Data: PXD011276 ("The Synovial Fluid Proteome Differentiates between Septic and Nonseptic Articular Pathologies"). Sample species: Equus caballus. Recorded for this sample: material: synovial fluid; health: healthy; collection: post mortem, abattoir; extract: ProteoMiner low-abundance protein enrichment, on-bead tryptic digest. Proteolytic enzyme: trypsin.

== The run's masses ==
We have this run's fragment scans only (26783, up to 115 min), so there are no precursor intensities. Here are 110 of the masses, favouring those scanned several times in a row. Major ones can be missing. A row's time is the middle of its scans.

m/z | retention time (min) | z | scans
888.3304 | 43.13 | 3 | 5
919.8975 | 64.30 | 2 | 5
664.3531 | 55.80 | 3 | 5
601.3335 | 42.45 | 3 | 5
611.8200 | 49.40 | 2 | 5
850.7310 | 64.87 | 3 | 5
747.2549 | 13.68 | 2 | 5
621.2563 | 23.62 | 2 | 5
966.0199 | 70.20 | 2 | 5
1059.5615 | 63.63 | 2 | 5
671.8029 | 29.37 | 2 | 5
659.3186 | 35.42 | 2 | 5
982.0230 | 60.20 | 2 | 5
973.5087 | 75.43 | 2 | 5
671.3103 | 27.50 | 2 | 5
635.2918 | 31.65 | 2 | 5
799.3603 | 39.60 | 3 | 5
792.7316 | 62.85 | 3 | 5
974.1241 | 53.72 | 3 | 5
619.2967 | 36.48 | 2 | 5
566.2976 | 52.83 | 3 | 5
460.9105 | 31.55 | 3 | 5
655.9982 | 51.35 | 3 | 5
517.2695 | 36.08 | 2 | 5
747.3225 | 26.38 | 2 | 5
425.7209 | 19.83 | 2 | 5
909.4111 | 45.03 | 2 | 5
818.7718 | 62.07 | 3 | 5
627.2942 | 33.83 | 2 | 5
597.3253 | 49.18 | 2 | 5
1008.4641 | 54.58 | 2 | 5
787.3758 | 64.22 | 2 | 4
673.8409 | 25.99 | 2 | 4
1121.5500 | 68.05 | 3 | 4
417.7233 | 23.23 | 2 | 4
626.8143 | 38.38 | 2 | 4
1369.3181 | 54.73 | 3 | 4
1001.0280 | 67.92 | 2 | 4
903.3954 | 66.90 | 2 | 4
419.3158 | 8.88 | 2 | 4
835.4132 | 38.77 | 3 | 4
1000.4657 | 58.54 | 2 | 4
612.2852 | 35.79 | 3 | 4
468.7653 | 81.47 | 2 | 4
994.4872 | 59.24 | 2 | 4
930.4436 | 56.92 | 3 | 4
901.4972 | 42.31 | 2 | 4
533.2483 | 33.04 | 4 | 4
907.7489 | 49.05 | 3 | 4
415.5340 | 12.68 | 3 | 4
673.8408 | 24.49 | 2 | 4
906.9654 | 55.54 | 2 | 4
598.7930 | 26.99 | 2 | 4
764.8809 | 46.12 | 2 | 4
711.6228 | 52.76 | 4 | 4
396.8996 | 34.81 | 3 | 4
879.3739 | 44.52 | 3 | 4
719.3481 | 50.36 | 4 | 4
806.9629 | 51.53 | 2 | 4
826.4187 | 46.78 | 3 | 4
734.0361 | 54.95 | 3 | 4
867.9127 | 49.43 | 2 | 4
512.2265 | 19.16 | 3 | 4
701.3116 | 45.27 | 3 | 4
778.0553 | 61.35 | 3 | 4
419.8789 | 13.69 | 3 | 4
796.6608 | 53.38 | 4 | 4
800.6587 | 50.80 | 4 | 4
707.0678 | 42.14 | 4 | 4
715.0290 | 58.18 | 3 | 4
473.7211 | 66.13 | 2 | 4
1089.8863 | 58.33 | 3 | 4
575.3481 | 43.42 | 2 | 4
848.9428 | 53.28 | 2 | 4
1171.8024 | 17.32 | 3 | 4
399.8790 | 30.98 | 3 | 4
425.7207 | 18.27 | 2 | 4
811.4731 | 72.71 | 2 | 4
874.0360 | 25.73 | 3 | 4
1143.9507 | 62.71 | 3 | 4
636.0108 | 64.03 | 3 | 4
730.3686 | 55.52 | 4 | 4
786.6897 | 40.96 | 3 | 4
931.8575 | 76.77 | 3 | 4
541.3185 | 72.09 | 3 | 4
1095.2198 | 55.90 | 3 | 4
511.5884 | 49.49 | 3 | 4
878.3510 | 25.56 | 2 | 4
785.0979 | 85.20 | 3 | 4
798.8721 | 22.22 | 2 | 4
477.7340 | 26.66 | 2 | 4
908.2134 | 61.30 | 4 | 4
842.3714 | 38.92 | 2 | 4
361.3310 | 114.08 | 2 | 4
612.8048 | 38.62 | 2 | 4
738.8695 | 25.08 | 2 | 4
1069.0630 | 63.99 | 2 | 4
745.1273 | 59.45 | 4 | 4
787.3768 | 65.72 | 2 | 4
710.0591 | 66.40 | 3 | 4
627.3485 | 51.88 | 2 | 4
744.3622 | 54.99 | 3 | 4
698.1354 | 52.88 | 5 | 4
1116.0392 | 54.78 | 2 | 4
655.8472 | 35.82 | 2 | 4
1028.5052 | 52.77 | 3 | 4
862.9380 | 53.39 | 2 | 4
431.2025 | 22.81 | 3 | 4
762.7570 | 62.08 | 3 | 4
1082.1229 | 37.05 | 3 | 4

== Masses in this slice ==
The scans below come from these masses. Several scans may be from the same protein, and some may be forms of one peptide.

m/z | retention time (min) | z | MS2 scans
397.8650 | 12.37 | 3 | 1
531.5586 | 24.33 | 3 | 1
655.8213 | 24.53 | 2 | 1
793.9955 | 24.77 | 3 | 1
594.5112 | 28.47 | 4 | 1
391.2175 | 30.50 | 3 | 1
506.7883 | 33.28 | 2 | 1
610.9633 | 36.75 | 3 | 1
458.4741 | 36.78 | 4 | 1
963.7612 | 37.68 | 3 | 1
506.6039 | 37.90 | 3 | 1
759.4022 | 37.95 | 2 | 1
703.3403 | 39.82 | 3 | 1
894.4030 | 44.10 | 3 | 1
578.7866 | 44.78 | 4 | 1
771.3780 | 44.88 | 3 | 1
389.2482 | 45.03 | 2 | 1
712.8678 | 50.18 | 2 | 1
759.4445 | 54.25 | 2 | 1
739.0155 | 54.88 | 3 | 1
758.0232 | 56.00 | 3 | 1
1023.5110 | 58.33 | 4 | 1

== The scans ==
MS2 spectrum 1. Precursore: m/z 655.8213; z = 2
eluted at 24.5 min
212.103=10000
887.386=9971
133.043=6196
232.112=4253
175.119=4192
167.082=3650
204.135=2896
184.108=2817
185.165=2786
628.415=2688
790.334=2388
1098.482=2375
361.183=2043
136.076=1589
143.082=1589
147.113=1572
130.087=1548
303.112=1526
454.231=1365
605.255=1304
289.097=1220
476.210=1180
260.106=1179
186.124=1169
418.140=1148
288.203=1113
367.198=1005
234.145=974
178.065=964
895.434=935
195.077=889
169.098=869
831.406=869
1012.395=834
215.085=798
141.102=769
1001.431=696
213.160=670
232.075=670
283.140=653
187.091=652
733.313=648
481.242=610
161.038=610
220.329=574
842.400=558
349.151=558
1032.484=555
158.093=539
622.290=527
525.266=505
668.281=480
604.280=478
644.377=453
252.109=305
Peak labels: 887.386 (y8), 175.119 (y1), 185.165 (a2), 790.334 (y7), 1098.482 (y10), 361.183 (y3), 605.255 (y5), 476.210 (y4), 1001.431 (y9), 213.160 (b2), 283.140 (PGQ internal), 733.313 (y6), 158.093 (y1-NH3)
Plausible peptides:
1. LVPNPGQEDADR - 99%
Protein: Cartilage oligomeric matrix protein (COMP, F6U3D3)

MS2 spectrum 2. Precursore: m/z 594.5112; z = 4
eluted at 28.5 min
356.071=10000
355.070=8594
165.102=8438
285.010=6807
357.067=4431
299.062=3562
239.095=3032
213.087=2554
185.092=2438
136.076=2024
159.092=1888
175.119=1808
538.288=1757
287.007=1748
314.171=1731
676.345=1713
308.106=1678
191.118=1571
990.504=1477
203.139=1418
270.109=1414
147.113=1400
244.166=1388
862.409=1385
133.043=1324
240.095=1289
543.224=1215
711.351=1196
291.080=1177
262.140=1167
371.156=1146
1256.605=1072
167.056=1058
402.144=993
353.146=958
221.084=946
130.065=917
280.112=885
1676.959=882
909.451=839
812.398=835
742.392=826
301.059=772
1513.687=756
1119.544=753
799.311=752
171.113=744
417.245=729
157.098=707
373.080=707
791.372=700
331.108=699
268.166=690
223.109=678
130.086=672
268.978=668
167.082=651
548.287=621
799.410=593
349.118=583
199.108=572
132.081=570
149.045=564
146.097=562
Peak labels: 175.119 (y1), 676.345 (y5), 308.106 (b2), 990.504 (y8), 862.409 (y7), 133.043 (immonium C(cam)), 1256.605 (y10), 280.112 (a2), 1513.687 (y12), 1119.544 (y9), 417.245 (y3), 791.372 (y6)
Plausible peptides:
1. FC[Carbamidomethyl]PDGTPSPC[Carbamidomethyl]HEKADC[Carbamidomethyl]VLER - 90%
Protein: Cartilage oligomeric matrix protein (COMP, F6U3D3)

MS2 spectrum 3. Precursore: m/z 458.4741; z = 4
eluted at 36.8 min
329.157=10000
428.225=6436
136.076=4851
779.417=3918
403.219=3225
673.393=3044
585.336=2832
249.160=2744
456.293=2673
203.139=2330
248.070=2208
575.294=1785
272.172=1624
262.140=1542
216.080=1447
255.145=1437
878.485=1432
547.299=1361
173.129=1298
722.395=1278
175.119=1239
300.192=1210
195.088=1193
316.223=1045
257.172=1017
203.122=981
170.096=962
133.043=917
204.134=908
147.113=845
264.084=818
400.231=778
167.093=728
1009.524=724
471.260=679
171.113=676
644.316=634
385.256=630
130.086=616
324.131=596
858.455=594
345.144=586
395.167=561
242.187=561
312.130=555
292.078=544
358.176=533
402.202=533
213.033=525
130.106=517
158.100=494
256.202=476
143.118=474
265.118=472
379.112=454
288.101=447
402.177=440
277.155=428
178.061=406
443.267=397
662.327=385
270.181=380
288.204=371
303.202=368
Peak labels: 329.157 (b3), 428.225 (b4), 779.417 (y7), 585.336 (y5), 456.293 (y4), 248.070 (SC[Carbamidomethyl] internal), 575.294 (b5), 272.172 (y2), 255.145 (y2-NH3), 878.485 (y8), 547.299 (a5), 722.395 (y6), 175.119 (y1), 195.088 (GH internal), 133.043 (immonium C(cam)), 264.084 (C[Carbamidomethyl]M-CO internal), 400.231 (a4), 167.093 (GH-CO internal), 1009.524 (y9), 644.316 (b6-H2O), 385.256 (y3), 324.131 (GHE internal), 395.167 (GHEA internal), 312.130 (b3-NH3), 292.078 (C[Carbamidomethyl]M internal), 379.112 (SC[Carbamidomethyl]M internal), 662.327 (b6)
Plausible peptides:
1. RGDVFSC[Carbamidomethyl]MVGHEALPR - 99%
Protein: Ig-like domain-containing protein (H9GZV1)

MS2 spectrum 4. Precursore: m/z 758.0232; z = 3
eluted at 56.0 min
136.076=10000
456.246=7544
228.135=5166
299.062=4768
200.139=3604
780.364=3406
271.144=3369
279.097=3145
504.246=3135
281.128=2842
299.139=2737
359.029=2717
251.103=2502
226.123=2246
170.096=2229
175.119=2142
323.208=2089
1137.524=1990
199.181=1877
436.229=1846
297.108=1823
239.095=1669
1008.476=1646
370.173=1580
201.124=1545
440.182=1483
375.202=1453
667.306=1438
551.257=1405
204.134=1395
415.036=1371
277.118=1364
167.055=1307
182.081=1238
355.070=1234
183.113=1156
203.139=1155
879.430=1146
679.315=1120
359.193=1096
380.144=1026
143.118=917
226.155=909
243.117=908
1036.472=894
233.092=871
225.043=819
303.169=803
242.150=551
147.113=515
Peak labels: 136.076 (immonium Y), 228.135 (b2), 200.139 (a2), 780.364 (y6), 504.246 (b4), 175.119 (y1), 1137.524 (y9), 436.229 (y3), 1008.476 (y8), 370.173 (PSNA internal), 440.182 (FEY internal), 375.202 (b3), 667.306 (b5), 551.257 (y4), 879.430 (y7), 679.315 (y5), 1036.472 (b9)
Plausible peptides:
1. [Carbamidomethyl]-VAFEYPSNAVEEVTQDNFR - 75%
Protein: Inter-alpha-trypsin inhibitor heavy chain 4 (ITIH4, A0A3Q2H3F6), if the peptide is right

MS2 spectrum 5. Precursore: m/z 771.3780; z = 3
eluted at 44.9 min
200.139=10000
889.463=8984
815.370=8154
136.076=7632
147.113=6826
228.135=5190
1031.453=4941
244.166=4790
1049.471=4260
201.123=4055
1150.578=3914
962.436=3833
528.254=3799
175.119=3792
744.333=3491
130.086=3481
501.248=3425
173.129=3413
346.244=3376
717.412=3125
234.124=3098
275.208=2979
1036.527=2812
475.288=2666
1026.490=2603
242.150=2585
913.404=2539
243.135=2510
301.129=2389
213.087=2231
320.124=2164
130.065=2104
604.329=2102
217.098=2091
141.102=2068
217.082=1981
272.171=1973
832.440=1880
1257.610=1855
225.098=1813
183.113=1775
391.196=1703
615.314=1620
Peak labels: 200.139 (a2), 889.463 (y8), 815.370 (b7), 136.076 (immonium Y), 147.113 (y1), 228.135 (b2), 1031.453 (b9-H2O), 1049.471 (b9), 201.123 (SI internal), 1150.578 (y10), 962.436 (b8), 528.254 (b4), 744.333 (b6), 130.086 (y1-NH3), 501.248 (LYHS internal), 173.129 (SI-CO internal), 346.244 (y3), 717.412 (y6), 275.208 (y2), 1036.527 (y9), 475.288 (y4), 243.135 (IE internal), 301.129 (YH internal), 320.124 (FGD internal), 604.329 (y5), 217.082 (SE internal), 832.440 (y7), 225.098 (HS internal), 183.113 (SI-H2O internal), 391.196 (b3)
Plausible peptides:
1. NLYHSEAFSINFGDIEEAKK - 99%
Protein: a variant or close relative of Serpin family A member 1 (SERPINA1, A0A5F5PRE7)

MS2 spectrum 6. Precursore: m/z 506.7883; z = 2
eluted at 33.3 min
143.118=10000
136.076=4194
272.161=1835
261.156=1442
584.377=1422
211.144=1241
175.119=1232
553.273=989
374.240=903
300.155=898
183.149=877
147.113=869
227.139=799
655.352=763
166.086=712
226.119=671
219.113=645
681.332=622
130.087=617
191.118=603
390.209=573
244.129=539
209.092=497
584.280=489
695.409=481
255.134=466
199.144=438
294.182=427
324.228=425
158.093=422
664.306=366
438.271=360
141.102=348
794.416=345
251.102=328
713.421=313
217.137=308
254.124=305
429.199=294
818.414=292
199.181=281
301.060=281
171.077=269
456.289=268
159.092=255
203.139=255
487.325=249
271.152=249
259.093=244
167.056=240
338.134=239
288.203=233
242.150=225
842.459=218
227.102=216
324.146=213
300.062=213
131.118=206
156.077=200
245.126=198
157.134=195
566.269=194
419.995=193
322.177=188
Peak labels: 272.161 (a3), 584.377 (y4), 175.119 (y1), 300.155 (b3), 695.409 (y5-H2O), 158.093 (y1-NH3), 713.421 (y5), 429.199 (b4), 487.325 (y3)
Plausible peptides:
1. AEVEPRRR - 45%
Protein: Lamin tail domain containing 1 (LMNTD1, A0A9L0REF9), if the peptide is right

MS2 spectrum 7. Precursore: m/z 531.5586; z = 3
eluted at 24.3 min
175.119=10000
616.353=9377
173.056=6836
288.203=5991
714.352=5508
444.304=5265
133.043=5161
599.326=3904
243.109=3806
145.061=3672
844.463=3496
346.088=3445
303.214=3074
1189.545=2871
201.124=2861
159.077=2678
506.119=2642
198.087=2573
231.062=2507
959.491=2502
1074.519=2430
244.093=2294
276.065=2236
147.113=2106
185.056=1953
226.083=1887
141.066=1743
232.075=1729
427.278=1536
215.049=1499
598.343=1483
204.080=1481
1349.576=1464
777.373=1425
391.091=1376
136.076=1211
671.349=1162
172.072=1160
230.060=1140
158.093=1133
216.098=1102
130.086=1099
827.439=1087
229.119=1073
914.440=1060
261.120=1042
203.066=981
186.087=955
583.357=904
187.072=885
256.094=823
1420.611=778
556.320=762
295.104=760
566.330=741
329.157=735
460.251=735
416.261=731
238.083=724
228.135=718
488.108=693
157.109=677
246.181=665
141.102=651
Peak labels: 175.119 (y1), 616.353 (y5), 173.056 (b2), 288.203 (y2), 714.352 (y6-NH3), 444.304 (y3), 133.043 (immonium C(cam)), 599.326 (y5-NH3), 145.061 (a2), 844.463 (y7), 346.088 (DDD internal), 1189.545 (y10), 201.124 (DI-CO internal), 159.077 (DA-CO internal), 506.119 (C[Carbamidomethyl]DDD internal), 231.062 (DD internal), 959.491 (y8), 1074.519 (y9), 244.093 (b3), 276.065 (C[Carbamidomethyl]D internal), 226.083 (b3-H2O), 232.075 (AC[Carbamidomethyl] internal), 427.278 (y3-NH3), 598.343 (y5-H2O), 204.080 (AC[Carbamidomethyl]-CO internal), 1349.576 (y11), 391.091 (C[Carbamidomethyl]DD internal), 158.093 (y1-NH3), 216.098 (a3), 827.439 (y7-NH3), 229.119 (DI internal), 203.066 (DD-CO internal), 187.072 (DA internal), 1420.611 (y12), 329.157 (GDR internal), 157.109 (y1-H2O)
Plausible peptides:
1. GDAC[Carbamidomethyl]DDDIDGDRIR - 99%
Protein: Cartilage oligomeric matrix protein (COMP, F6U3D3)

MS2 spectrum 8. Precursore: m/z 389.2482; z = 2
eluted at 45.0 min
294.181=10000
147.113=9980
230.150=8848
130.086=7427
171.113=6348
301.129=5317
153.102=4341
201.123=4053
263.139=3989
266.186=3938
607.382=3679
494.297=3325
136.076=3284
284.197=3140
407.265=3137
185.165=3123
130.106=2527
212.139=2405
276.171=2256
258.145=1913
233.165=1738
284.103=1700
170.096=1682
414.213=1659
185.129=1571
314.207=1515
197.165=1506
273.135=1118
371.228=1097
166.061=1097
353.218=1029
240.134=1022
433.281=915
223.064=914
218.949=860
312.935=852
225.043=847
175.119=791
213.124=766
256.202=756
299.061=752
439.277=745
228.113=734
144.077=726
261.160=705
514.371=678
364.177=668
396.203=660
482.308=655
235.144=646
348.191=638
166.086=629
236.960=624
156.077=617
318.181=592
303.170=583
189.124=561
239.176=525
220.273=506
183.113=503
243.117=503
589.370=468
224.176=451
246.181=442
Peak labels: 294.181 (y2), 147.113 (y1), 130.086 (y1-NH3), 171.113 (b2), 153.102 (b2-H2O), 201.123 (IS internal), 266.186 (b3-H2O), 607.382 (y5), 494.297 (y4), 284.197 (b3), 407.265 (y3), 276.171 (y2-H2O), 258.145 (GIS internal), 233.165 (LF-CO internal), 314.207 (ISL internal), 371.228 (b4), 353.218 (b4-H2O), 240.134 (GIS-H2O internal), 256.202 (a3), 261.160 (LF internal), 348.191 (SLF internal), 183.113 (IS-H2O internal), 589.370 (y5-H2O)
Plausible peptides:
1. IGISLFK - 95%
Protein: Neuropeptide FF receptor 2 (NPFFR2, F6U1B7)

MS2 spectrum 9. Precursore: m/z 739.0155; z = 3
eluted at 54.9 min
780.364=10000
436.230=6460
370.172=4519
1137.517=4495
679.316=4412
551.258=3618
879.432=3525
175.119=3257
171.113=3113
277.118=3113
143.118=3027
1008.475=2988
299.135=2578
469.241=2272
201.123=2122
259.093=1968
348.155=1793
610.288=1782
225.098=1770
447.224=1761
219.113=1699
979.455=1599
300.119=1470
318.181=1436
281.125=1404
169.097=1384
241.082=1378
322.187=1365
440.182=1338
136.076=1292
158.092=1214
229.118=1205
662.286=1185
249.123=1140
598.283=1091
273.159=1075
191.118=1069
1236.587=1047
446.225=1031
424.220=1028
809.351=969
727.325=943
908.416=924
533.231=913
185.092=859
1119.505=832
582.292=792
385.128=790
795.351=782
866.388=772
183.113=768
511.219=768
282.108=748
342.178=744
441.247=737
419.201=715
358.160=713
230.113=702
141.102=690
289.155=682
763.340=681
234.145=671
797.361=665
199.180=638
Peak labels: 780.364 (y6), 436.230 (y3), 370.172 (PSNA internal), 1137.517 (y9), 679.316 (y5), 551.258 (y4), 879.432 (y7), 175.119 (y1), 171.113 (b2), 277.118 (FE internal), 143.118 (a2), 1008.475 (y8), 299.135 (PSN internal), 469.241 (PSNAV internal), 201.123 (VT internal), 259.093 (EE internal), 348.155 (AFE internal), 610.288 (b5), 447.224 (b4), 219.113 (AF internal), 979.455 (b9), 318.181 (b3), 281.125 (PSN-H2O internal), 241.082 (EE-H2O internal), 322.187 (y2), 440.182 (FEY internal), 136.076 (immonium Y), 158.092 (y1-NH3), 229.118 (VE internal), 662.286 (y5-NH3), 249.123 (FE-CO internal), 598.283 (PSNAVE internal), 191.118 (AF-CO internal), 1236.587 (y10), 908.416 (b8), 185.092 (PS internal), 1119.505 (y9-H2O), 582.292 (a5), 183.113 (VT-H2O internal), 511.219 (AFEY internal), 419.201 (y3-NH3), 358.160 (VEE internal), 230.113 (TQ internal), 763.340 (y6-NH3)
Plausible peptides:
1. VAFEYPSNAVEEVTQDNFR - 99%
Protein: Inter-alpha-trypsin inhibitor heavy chain 4 (ITIH4, A0A3Q2H3F6)
Likely interfering peptide: SHC[Carbamidomethyl]IAEVKEDDLPSDLPALAADFAEDK (4+, m/z 739.85): 225.098 (b2), 385.128 (b3), 795.351 (y7), 797.361 (b7), 866.388 (y8)

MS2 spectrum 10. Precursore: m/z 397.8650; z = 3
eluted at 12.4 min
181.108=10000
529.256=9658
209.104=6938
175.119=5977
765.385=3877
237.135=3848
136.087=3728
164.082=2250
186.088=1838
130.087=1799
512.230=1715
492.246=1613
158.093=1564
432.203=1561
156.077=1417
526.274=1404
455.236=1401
Peak labels: 181.108 (a2), 529.256 (y4), 209.104 (b2), 175.119 (y1), 765.385 (y6-NH3), 186.088 (AGG internal), 512.230 (y4-NH3), 492.246 (y9 2+), 158.093 (y1-NH3), 432.203 (y3)
Plausible peptides:
1. HAGGSPRPPC[Carbamidomethyl]R - 90%
Protein: Angiogenin (ANG, Q5VI84)

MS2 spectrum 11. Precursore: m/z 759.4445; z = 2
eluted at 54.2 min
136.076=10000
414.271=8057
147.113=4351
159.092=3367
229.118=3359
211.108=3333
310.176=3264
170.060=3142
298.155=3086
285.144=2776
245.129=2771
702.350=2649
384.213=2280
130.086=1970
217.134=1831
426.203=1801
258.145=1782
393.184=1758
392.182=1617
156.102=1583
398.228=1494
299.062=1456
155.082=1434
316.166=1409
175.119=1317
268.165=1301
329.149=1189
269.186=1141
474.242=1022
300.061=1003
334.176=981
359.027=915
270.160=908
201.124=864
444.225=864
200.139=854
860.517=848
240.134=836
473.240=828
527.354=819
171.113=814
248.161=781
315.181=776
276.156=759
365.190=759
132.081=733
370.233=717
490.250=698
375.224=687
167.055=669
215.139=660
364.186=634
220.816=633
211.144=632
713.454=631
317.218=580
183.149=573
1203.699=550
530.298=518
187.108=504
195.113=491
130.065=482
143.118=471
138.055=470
Peak labels: 414.271 (y4), 147.113 (y1), 159.092 (immonium W), 298.155 (b2-NH3), 130.086 (y1-NH3), 316.166 (FSV-H2O internal), 268.165 (IPG internal), 334.176 (FSV internal), 444.225 (b3), 860.517 (y8), 527.354 (y5), 315.181 (b2), 713.454 (y7), 317.218 (y3), 1203.699 (y11)
Plausible peptides:
1. WKETLFSVIPGLK - 99%
Protein: Inter-alpha-trypsin inhibitor heavy chain 4 (ITIH4, A0A3Q2H3F6)

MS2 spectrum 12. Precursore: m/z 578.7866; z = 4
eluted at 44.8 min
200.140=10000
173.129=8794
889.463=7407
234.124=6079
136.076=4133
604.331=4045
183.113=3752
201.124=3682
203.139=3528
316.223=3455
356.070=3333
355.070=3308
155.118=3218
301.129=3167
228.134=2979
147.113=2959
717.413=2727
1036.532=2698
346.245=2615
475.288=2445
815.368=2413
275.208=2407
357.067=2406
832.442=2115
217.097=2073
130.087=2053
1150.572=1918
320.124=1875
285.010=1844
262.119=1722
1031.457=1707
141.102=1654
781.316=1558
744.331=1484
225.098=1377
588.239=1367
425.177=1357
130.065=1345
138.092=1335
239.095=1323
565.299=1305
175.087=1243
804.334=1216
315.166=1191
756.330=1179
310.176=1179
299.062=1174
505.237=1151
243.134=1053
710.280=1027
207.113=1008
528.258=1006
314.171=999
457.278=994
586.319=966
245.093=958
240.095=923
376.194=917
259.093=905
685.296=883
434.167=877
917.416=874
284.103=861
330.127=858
The same neutral mass as scan 5, in a different charge state and at about the same time. Shared peaks include that scan's y3, y4, y5, y6, y7, y8, y9 and y10.
Peak labels: 200.140 (a2), 173.129 (SI-CO internal), 889.463 (y8), 234.124 (NF-CO internal), 136.076 (immonium Y), 604.331 (y5), 183.113 (SI-H2O internal), 201.124 (SI internal), 301.129 (YH internal), 228.134 (b2), 147.113 (y1), 717.413 (y6), 1036.532 (y9), 346.245 (y3), 475.288 (y4), 815.368 (b7), 275.208 (y2), 832.442 (y7), 130.087 (y1-NH3), 1150.572 (y10), 320.124 (FGD internal), 262.119 (NF internal), 1031.457 (b9-H2O), 744.331 (b6), 225.098 (HS internal), 425.177 (HSEA internal), 315.166 (SIN internal), 243.134 (IE internal), 528.258 (b4), 457.278 (y4-H2O), 586.319 (y5-H2O), 259.093 (EE internal), 434.167 (NFGD internal), 330.127 (EEA internal)
Plausible peptides:
1. NLYHSEAFSINFGDIEEAKK - 99%
Protein: a variant or close relative of Serpin family A member 1 (SERPINA1, A0A5F5PRE7)

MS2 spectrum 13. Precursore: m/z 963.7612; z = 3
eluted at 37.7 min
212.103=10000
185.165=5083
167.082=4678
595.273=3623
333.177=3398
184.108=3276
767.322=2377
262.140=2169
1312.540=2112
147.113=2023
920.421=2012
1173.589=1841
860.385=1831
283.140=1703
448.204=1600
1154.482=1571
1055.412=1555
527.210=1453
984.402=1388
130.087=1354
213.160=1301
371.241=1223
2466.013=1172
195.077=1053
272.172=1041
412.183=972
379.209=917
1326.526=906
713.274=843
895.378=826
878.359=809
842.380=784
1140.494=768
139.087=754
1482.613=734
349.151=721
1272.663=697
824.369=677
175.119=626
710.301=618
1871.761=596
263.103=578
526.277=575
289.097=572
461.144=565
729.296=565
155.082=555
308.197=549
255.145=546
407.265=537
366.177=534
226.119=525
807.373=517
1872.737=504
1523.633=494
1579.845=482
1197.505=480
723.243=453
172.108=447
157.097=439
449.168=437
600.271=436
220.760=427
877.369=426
Peak labels: 185.165 (a2), 595.273 (y5), 333.177 (y3), 767.322 (y7), 262.140 (y2), 147.113 (y1), 283.140 (PGQ internal), 448.204 (y4), 1154.482 (y10), 1055.412 (y9), 527.210 (PGQED internal), 130.087 (y1-NH3), 213.160 (b2), 2466.013 (y23), 412.183 (PGQE internal), 1326.526 (y12), 895.378 (y8), 878.359 (y8-NH3), 1482.613 (y14), 710.301 (y6), 461.144 (C[Carbamidomethyl]QGD internal), 366.177 (PNPG internal), 449.168 (DFDA internal), 877.369 (y16 2+)
Plausible peptides:
1. LVPNPGQEDADRDGVGDVC[Carbamidomethyl]QGDFDADK - 99%
Protein: Cartilage oligomeric matrix protein (COMP, F6U3D3)
Likely interfering peptide: EESPPLVGQQSTVSDVPR (2+, m/z 962.99): 175.119 (y1), 272.172 (y2), 371.241 (y3), 1173.589 (y11), 1272.663 (y12), 1579.845 (y15)

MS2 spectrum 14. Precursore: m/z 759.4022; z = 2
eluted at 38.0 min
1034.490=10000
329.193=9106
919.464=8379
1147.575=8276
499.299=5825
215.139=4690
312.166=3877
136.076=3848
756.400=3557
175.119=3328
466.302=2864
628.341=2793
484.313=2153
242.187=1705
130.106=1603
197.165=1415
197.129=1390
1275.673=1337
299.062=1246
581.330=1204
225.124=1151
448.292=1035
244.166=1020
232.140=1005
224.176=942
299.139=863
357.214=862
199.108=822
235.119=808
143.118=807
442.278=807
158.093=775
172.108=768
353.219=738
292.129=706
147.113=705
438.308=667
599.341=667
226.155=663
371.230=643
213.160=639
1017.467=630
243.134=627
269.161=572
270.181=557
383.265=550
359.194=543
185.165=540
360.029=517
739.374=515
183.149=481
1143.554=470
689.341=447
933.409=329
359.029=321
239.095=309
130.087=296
Peak labels: 1034.490 (y9), 329.193 (y3), 919.464 (y8), 1147.575 (y10), 499.299 (y5), 215.139 (a2), 312.166 (y3-NH3), 136.076 (immonium Y), 756.400 (y7), 175.119 (y1), 466.302 (b4-H2O), 628.341 (y6), 484.313 (b4), 242.187 (LK internal), 1275.673 (y11), 581.330 (b5-H2O), 225.124 (b2-H2O), 232.140 (y2), 357.214 (KLD internal), 442.278 (y4), 158.093 (y1-NH3), 353.219 (b3-H2O), 292.129 (YQ internal), 599.341 (b5), 371.230 (b3), 1017.467 (y9-NH3), 243.134 (b2), 739.374 (y7-NH3)
Plausible peptides:
1. ELKLDYQEGLPGR - 99%
Protein: Inter-alpha-trypsin inhibitor heavy chain 4 (ITIH4, A0A3Q2H3F6)

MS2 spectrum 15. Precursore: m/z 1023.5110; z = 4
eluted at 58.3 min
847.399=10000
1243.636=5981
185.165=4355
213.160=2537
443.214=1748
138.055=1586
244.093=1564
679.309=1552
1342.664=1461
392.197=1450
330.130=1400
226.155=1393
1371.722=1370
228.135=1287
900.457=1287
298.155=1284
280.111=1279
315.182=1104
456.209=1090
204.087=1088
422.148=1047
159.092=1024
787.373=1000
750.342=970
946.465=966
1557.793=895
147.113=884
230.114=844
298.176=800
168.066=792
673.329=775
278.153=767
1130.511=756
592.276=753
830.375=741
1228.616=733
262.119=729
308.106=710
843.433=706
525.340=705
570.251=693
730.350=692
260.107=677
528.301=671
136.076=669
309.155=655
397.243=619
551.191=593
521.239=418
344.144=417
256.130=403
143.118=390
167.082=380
Peak labels: 847.399 (y8), 1243.636 (y12), 185.165 (a2), 213.160 (b2), 443.214 (b4), 244.093 (DQ internal), 679.309 (y6), 1342.664 (b12), 392.197 (y3), 330.130 (VDD internal), 226.155 (PK internal), 1371.722 (y13), 228.135 (NL internal), 280.111 (C[Carbamidomethyl]F-CO internal), 315.182 (WK internal), 456.209 (PASAE internal), 422.148 (C[Carbamidomethyl]FN internal), 159.092 (immonium W), 750.342 (y7), 946.465 (y9), 147.113 (y1), 230.114 (TQ internal), 298.176 (PSL internal), 278.153 (y2), 592.276 (y5), 830.375 (y8-NH3), 1228.616 (b11), 262.119 (FN internal), 308.106 (C[Carbamidomethyl]F internal), 843.433 (y15 2+), 570.251 (PASAEN internal), 730.350 (PKDQFN internal), 260.107 (VC[Carbamidomethyl] internal), 397.243 (PSLV internal), 551.191 (C[Carbamidomethyl]FNE internal), 521.239 (y4), 344.144 (DDL internal), 256.130 (PAS internal)
Plausible peptides:
1. IVDDLGPKDQFNLVC[Carbamidomethyl]FNEEATQWKPSLVPASAENMK - 90%
Protein: Inter-alpha-trypsin inhibitor heavy chain 4 (ITIH4, A0A3Q2H3F6)

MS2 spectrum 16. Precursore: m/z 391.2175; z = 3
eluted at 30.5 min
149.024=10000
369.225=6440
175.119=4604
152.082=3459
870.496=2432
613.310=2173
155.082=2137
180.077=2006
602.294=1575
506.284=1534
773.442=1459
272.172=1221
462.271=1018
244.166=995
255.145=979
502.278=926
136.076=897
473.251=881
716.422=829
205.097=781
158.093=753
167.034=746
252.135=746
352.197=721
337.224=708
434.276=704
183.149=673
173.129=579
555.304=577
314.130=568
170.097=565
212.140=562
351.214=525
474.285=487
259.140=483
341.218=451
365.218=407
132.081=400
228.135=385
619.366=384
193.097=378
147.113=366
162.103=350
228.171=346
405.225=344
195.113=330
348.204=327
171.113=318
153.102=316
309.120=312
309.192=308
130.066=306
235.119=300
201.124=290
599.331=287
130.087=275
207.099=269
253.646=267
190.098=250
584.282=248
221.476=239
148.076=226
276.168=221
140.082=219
Peak labels: 369.225 (y3), 175.119 (y1), 870.496 (y8), 506.284 (y4), 773.442 (y7), 272.172 (y2), 462.271 (PPGPL internal), 255.145 (y2-NH3), 502.278 (PGPLH internal), 716.422 (y6), 205.097 (b2), 158.093 (y1-NH3), 252.135 (GPP internal), 352.197 (y3-NH3), 351.214 (y3-H2O), 365.218 (PGPL internal), 619.366 (y5), 405.225 (GPLH internal), 348.204 (PLH internal), 599.331 (PPGPLH internal), 253.646 (y4 2+)
Plausible peptides:
1. FGPPGPLHPPR - 99%
Protein: Inter-alpha-trypsin inhibitor heavy chain 4 (ITIH4, A0A3Q2H3F6)

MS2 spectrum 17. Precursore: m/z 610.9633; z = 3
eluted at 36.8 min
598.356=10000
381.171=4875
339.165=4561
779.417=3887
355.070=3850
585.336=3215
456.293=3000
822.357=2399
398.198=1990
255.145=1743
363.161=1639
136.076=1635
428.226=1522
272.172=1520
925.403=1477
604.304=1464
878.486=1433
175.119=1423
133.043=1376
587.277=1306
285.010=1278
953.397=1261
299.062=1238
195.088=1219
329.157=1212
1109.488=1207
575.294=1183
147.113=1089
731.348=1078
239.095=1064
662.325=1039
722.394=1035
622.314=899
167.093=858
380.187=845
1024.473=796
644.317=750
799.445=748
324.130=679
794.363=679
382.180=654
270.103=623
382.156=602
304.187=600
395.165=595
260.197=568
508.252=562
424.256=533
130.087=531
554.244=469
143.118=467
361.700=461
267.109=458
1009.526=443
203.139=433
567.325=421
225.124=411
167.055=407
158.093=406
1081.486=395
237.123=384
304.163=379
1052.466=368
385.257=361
The same neutral mass as scan 3, at another charge and at about the same time. The peaks in common include that scan's y2, y3, y4, y5, y6, y7, y8 and y9.
Peak labels: 779.417 (y7), 585.336 (y5), 456.293 (y4), 822.357 (b7), 255.145 (y2-NH3), 428.226 (b4), 272.172 (y2), 925.403 (a8), 878.486 (y8), 175.119 (y1), 133.043 (immonium C(cam)), 953.397 (b8), 329.157 (b3), 1109.488 (b10), 575.294 (b5), 662.325 (b6), 722.394 (y6), 1024.473 (a9), 644.317 (b6-H2O), 324.130 (GHE internal), 794.363 (a7), 395.165 (GHEA internal), 361.700 (y6 2+), 1009.526 (y9), 567.325 (y5-H2O), 158.093 (y1-NH3), 1081.486 (a10), 1052.466 (b9), 385.257 (y3)
Plausible peptides:
1. RGDVFSC[Carbamidomethyl]MVGHEALPR - 99%
Protein: Ig-like domain-containing protein (H9GZV1)

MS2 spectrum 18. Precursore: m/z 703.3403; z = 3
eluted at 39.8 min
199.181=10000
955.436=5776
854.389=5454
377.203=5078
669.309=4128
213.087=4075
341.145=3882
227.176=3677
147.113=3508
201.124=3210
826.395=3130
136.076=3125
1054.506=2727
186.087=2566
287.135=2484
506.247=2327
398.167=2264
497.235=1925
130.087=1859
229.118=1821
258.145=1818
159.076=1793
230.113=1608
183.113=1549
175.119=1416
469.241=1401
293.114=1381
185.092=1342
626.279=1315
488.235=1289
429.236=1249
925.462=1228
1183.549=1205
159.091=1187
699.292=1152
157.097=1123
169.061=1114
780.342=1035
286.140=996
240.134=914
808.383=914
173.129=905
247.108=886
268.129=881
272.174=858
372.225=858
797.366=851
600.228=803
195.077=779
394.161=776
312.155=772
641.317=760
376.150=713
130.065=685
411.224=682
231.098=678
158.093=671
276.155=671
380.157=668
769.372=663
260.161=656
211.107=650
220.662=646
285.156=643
Peak labels: 199.181 (a2), 955.436 (y8), 854.389 (y7), 377.203 (y3), 669.309 (y5), 213.087 (DP internal), 341.145 (PDQ internal), 227.176 (b2), 147.113 (y1), 201.124 (LS internal), 826.395 (b8), 136.076 (immonium Y), 1054.506 (b10), 186.087 (QG internal), 287.135 (TGQ internal), 506.247 (y4), 398.167 (PDQG internal), 497.235 (PDQGV internal), 130.087 (y1-NH3), 229.118 (VE internal), 258.145 (y2-H2O), 159.076 (TG internal), 183.113 (LS-H2O internal), 293.114 (YE internal), 185.092 (DP-CO internal), 626.279 (PDQGVE internal), 488.235 (y4-H2O), 429.236 (b4), 925.462 (b9), 1183.549 (y10), 157.097 (GV internal), 780.342 (y6-NH3), 286.140 (GVE internal), 808.383 (b8-H2O), 173.129 (LS-CO internal), 268.129 (GVE-H2O internal), 797.366 (y6), 394.161 (YET internal), 641.317 (b6), 376.150 (YET-H2O internal), 411.224 (b4-H2O), 231.098 (ET internal), 158.093 (QG-CO internal), 276.155 (y2), 769.372 (b7), 211.107 (VE-H2O internal), 285.156 (QGV internal)
Plausible peptides:
1. LLSDPDQGVEVTGQYETEK - 99%
Protein: Inter-alpha-trypsin inhibitor heavy chain 4 (ITIH4, A0A3Q2H3F6)

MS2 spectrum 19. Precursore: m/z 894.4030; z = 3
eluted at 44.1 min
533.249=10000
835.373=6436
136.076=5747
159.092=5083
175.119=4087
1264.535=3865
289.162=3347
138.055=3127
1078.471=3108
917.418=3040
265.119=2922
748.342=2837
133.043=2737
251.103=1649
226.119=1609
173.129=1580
Peak labels: 533.249 (y4), 835.373 (y7), 159.092 (immonium W), 175.119 (y1), 1264.535 (y11), 1078.471 (y9), 917.418 (b9), 748.342 (y6), 133.043 (immonium C(cam)), 226.119 (QP internal)
Plausible peptides:
1. TTGGKDEEVVQC[Carbamidomethyl]LADGWSSQPTC[Carbamidomethyl]R - 90%
Protein: Coagulation factor XIII B chain (F13B, A0A9L0S2P1)

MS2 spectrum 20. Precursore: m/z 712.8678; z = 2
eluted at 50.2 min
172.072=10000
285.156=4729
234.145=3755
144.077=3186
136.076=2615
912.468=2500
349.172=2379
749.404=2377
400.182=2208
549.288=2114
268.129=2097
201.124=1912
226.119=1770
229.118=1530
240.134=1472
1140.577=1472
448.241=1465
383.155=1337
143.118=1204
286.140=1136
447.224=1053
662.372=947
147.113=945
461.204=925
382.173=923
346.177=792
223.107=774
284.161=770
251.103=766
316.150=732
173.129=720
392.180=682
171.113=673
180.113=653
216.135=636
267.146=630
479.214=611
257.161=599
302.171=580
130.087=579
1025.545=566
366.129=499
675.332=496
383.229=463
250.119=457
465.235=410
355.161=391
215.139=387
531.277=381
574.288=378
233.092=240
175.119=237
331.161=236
Peak labels: 172.072 (b2), 285.156 (b3), 234.145 (y2), 144.077 (a2), 136.076 (immonium Y), 912.468 (y8), 349.172 (y3), 749.404 (y7), 400.182 (b4), 549.288 (y5), 268.129 (b3-NH3), 201.124 (SL internal), 229.118 (ID internal), 1140.577 (y10), 448.241 (y4), 383.155 (b4-NH3), 143.118 (GI-CO internal), 286.140 (GID internal), 662.372 (y6), 147.113 (y1), 382.173 (b4-H2O), 223.107 (YS-CO internal), 284.161 (SLT-H2O internal), 251.103 (YS internal), 316.150 (TVD internal), 173.129 (SL-CO internal), 392.180 (DIY internal), 171.113 (GI internal), 216.135 (y2-H2O), 267.146 (b3-H2O), 479.214 (DIYS internal), 257.161 (a3), 302.171 (SLT internal), 130.087 (y1-NH3), 1025.545 (y9), 465.235 (YSLT internal), 215.139 (LT internal), 531.277 (y5-H2O), 233.092 (YS-H2O internal), 331.161 (y3-H2O)
Plausible peptides:
1. NGIDIYSLTVDSK - 99%
Protein: Inter-alpha-trypsin inhibitor heavy chain 4 (ITIH4, A0A3Q2H3F6)

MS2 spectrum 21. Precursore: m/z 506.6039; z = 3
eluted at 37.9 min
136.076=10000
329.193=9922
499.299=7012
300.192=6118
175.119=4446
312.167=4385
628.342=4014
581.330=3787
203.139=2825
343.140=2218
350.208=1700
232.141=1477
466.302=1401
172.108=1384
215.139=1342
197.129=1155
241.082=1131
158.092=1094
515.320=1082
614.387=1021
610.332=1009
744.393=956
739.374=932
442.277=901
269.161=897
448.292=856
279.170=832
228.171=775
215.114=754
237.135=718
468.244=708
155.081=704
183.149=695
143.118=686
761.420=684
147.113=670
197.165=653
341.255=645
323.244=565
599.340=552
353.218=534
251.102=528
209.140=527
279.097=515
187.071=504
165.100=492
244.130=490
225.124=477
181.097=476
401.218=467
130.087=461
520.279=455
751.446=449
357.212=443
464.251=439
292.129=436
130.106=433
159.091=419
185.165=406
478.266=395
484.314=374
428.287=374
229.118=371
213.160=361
The same neutral mass as scan 14, at another charge and at about the same time. Shared peaks include that scan's b4, b5, y1, y2, y3, y4, y5 and y6.
Peak labels: 136.076 (immonium Y), 329.193 (y3), 499.299 (y5), 175.119 (y1), 312.167 (y3-NH3), 628.342 (y6), 581.330 (b5-H2O), 232.141 (y2), 466.302 (b4-H2O), 215.139 (a2), 158.092 (y1-NH3), 610.332 (y6-H2O), 744.393 (b6-H2O), 739.374 (y7-NH3), 442.277 (y4), 215.114 (y2-NH3), 155.081 (PG internal), 599.340 (b5), 353.218 (b3-H2O), 251.102 (DY-CO internal), 279.097 (DY internal), 187.071 (EG internal), 165.100 (y3 2+), 225.124 (b2-H2O), 520.279 (KLDY internal), 357.212 (KLD internal), 292.129 (YQ internal), 484.314 (b4), 229.118 (LD internal)
Plausible peptides:
1. ELKLDYQEGLPGR - 99%
Protein: Inter-alpha-trypsin inhibitor heavy chain 4 (ITIH4, A0A3Q2H3F6)

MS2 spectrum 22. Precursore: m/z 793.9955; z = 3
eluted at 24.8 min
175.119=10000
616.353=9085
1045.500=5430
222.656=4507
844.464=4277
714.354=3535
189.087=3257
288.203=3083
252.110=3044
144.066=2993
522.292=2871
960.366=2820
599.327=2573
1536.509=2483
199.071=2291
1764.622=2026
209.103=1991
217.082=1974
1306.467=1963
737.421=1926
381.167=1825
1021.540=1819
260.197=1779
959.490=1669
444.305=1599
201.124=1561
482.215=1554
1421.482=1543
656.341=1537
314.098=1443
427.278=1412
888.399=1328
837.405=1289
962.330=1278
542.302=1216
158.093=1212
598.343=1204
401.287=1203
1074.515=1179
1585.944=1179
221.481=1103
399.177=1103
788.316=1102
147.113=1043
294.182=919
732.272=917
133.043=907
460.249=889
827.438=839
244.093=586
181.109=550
Compared with scan 7, this peptide measures about 787.31 Da heavier. The peaks in common include that scan's y1, y2, y3, y5, y7, y8 and y9. Moved by the same mass: that scan's b2 to 960.366 (b9 here).
Peak labels: 175.119 (y1), 616.353 (y5), 222.656 (y3 2+), 844.464 (y7), 714.354 (y6-NH3), 189.087 (a2), 288.203 (y2), 960.366 (b9), 599.327 (y5-NH3), 1536.509 (b14), 199.071 (b2-H2O), 1764.622 (b16), 217.082 (b2), 1306.467 (b12), 959.490 (y8), 444.305 (y3), 1421.482 (b13), 314.098 (b3-H2O), 427.278 (y3-NH3), 542.302 (y4-NH3), 158.093 (y1-NH3), 598.343 (y5-H2O), 1074.515 (y9), 788.316 (b7), 133.043 (immonium C(cam)), 827.438 (y7-NH3), 244.093 (DQ internal)
Plausible peptides:
1. DTDQDGRGDAC[Carbamidomethyl]DDDIDGDRIR - 99%
Protein: Cartilage oligomeric matrix protein (COMP, F6U3D3)

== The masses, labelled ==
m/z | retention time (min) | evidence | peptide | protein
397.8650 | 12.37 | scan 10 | HAGGSPRPPC[Carbamidomethyl]R | ANG
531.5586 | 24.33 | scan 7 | GDAC[Carbamidomethyl]DDDIDGDRIR | COMP
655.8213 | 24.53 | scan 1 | LVPNPGQEDADR | COMP
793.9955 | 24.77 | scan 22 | DTDQDGRGDAC[Carbamidomethyl]DDDIDGDRIR | COMP
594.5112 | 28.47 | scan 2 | FC[Carbamidomethyl]PDGTPSPC[Carbamidomethyl]HEKADC[Carbamidomethyl]VLER | COMP
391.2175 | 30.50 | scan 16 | FGPPGPLHPPR | ITIH4
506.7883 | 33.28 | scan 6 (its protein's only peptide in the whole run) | AEVEPRRR (only a guess) | LMNTD1, if the peptide is right (rests on one peptide)
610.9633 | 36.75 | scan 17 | RGDVFSC[Carbamidomethyl]MVGHEALPR | Ig-like domain-containing protein (H9GZV1)
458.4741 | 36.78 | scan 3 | RGDVFSC[Carbamidomethyl]MVGHEALPR | Ig-like domain-containing protein (H9GZV1)
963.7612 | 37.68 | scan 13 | LVPNPGQEDADRDGVGDVC[Carbamidomethyl]QGDFDADK | COMP
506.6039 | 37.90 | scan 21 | ELKLDYQEGLPGR | ITIH4
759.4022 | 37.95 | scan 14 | ELKLDYQEGLPGR | ITIH4
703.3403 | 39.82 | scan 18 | LLSDPDQGVEVTGQYETEK | ITIH4
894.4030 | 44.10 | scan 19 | TTGGKDEEVVQC[Carbamidomethyl]LADGWSSQPTC[Carbamidomethyl]R | F13B
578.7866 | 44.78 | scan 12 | NLYHSEAFSINFGDIEEAKK | a variant or close relative of SERPINA1
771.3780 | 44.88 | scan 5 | NLYHSEAFSINFGDIEEAKK | a variant or close relative of SERPINA1
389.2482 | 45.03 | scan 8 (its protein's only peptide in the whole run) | IGISLFK | NPFFR2 (rests on one peptide)
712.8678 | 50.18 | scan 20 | NGIDIYSLTVDSK | ITIH4
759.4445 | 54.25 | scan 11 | WKETLFSVIPGLK | ITIH4
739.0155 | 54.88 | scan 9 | VAFEYPSNAVEEVTQDNFR | ITIH4
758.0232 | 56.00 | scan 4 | [Carbamidomethyl]-VAFEYPSNAVEEVTQDNFR (uncertain) | ITIH4, if the peptide is right
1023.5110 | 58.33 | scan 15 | IVDDLGPKDQFNLVC[Carbamidomethyl]FNEEATQWKPSLVPASAENMK | ITIH4

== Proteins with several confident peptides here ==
- Scans 1, 2, 7, 13 and 22: 5 peptides of Cartilage oligomeric matrix protein (COMP, F6U3D3). These scans cover residues 232-251, 365-385 and 490-516 of its 761 residues.
- Scans 9, 11, 14, 15, 16, 18, 20 and 21: 7 peptides of Inter-alpha-trypsin inhibitor heavy chain 4 (ITIH4, A0A3Q2H3F6). These scans cover residues 107-119, 376-411, 541-559, 728-738, 813-831, 868-880 and 963-975 of its 984 residues. Scan 4 may belong here too.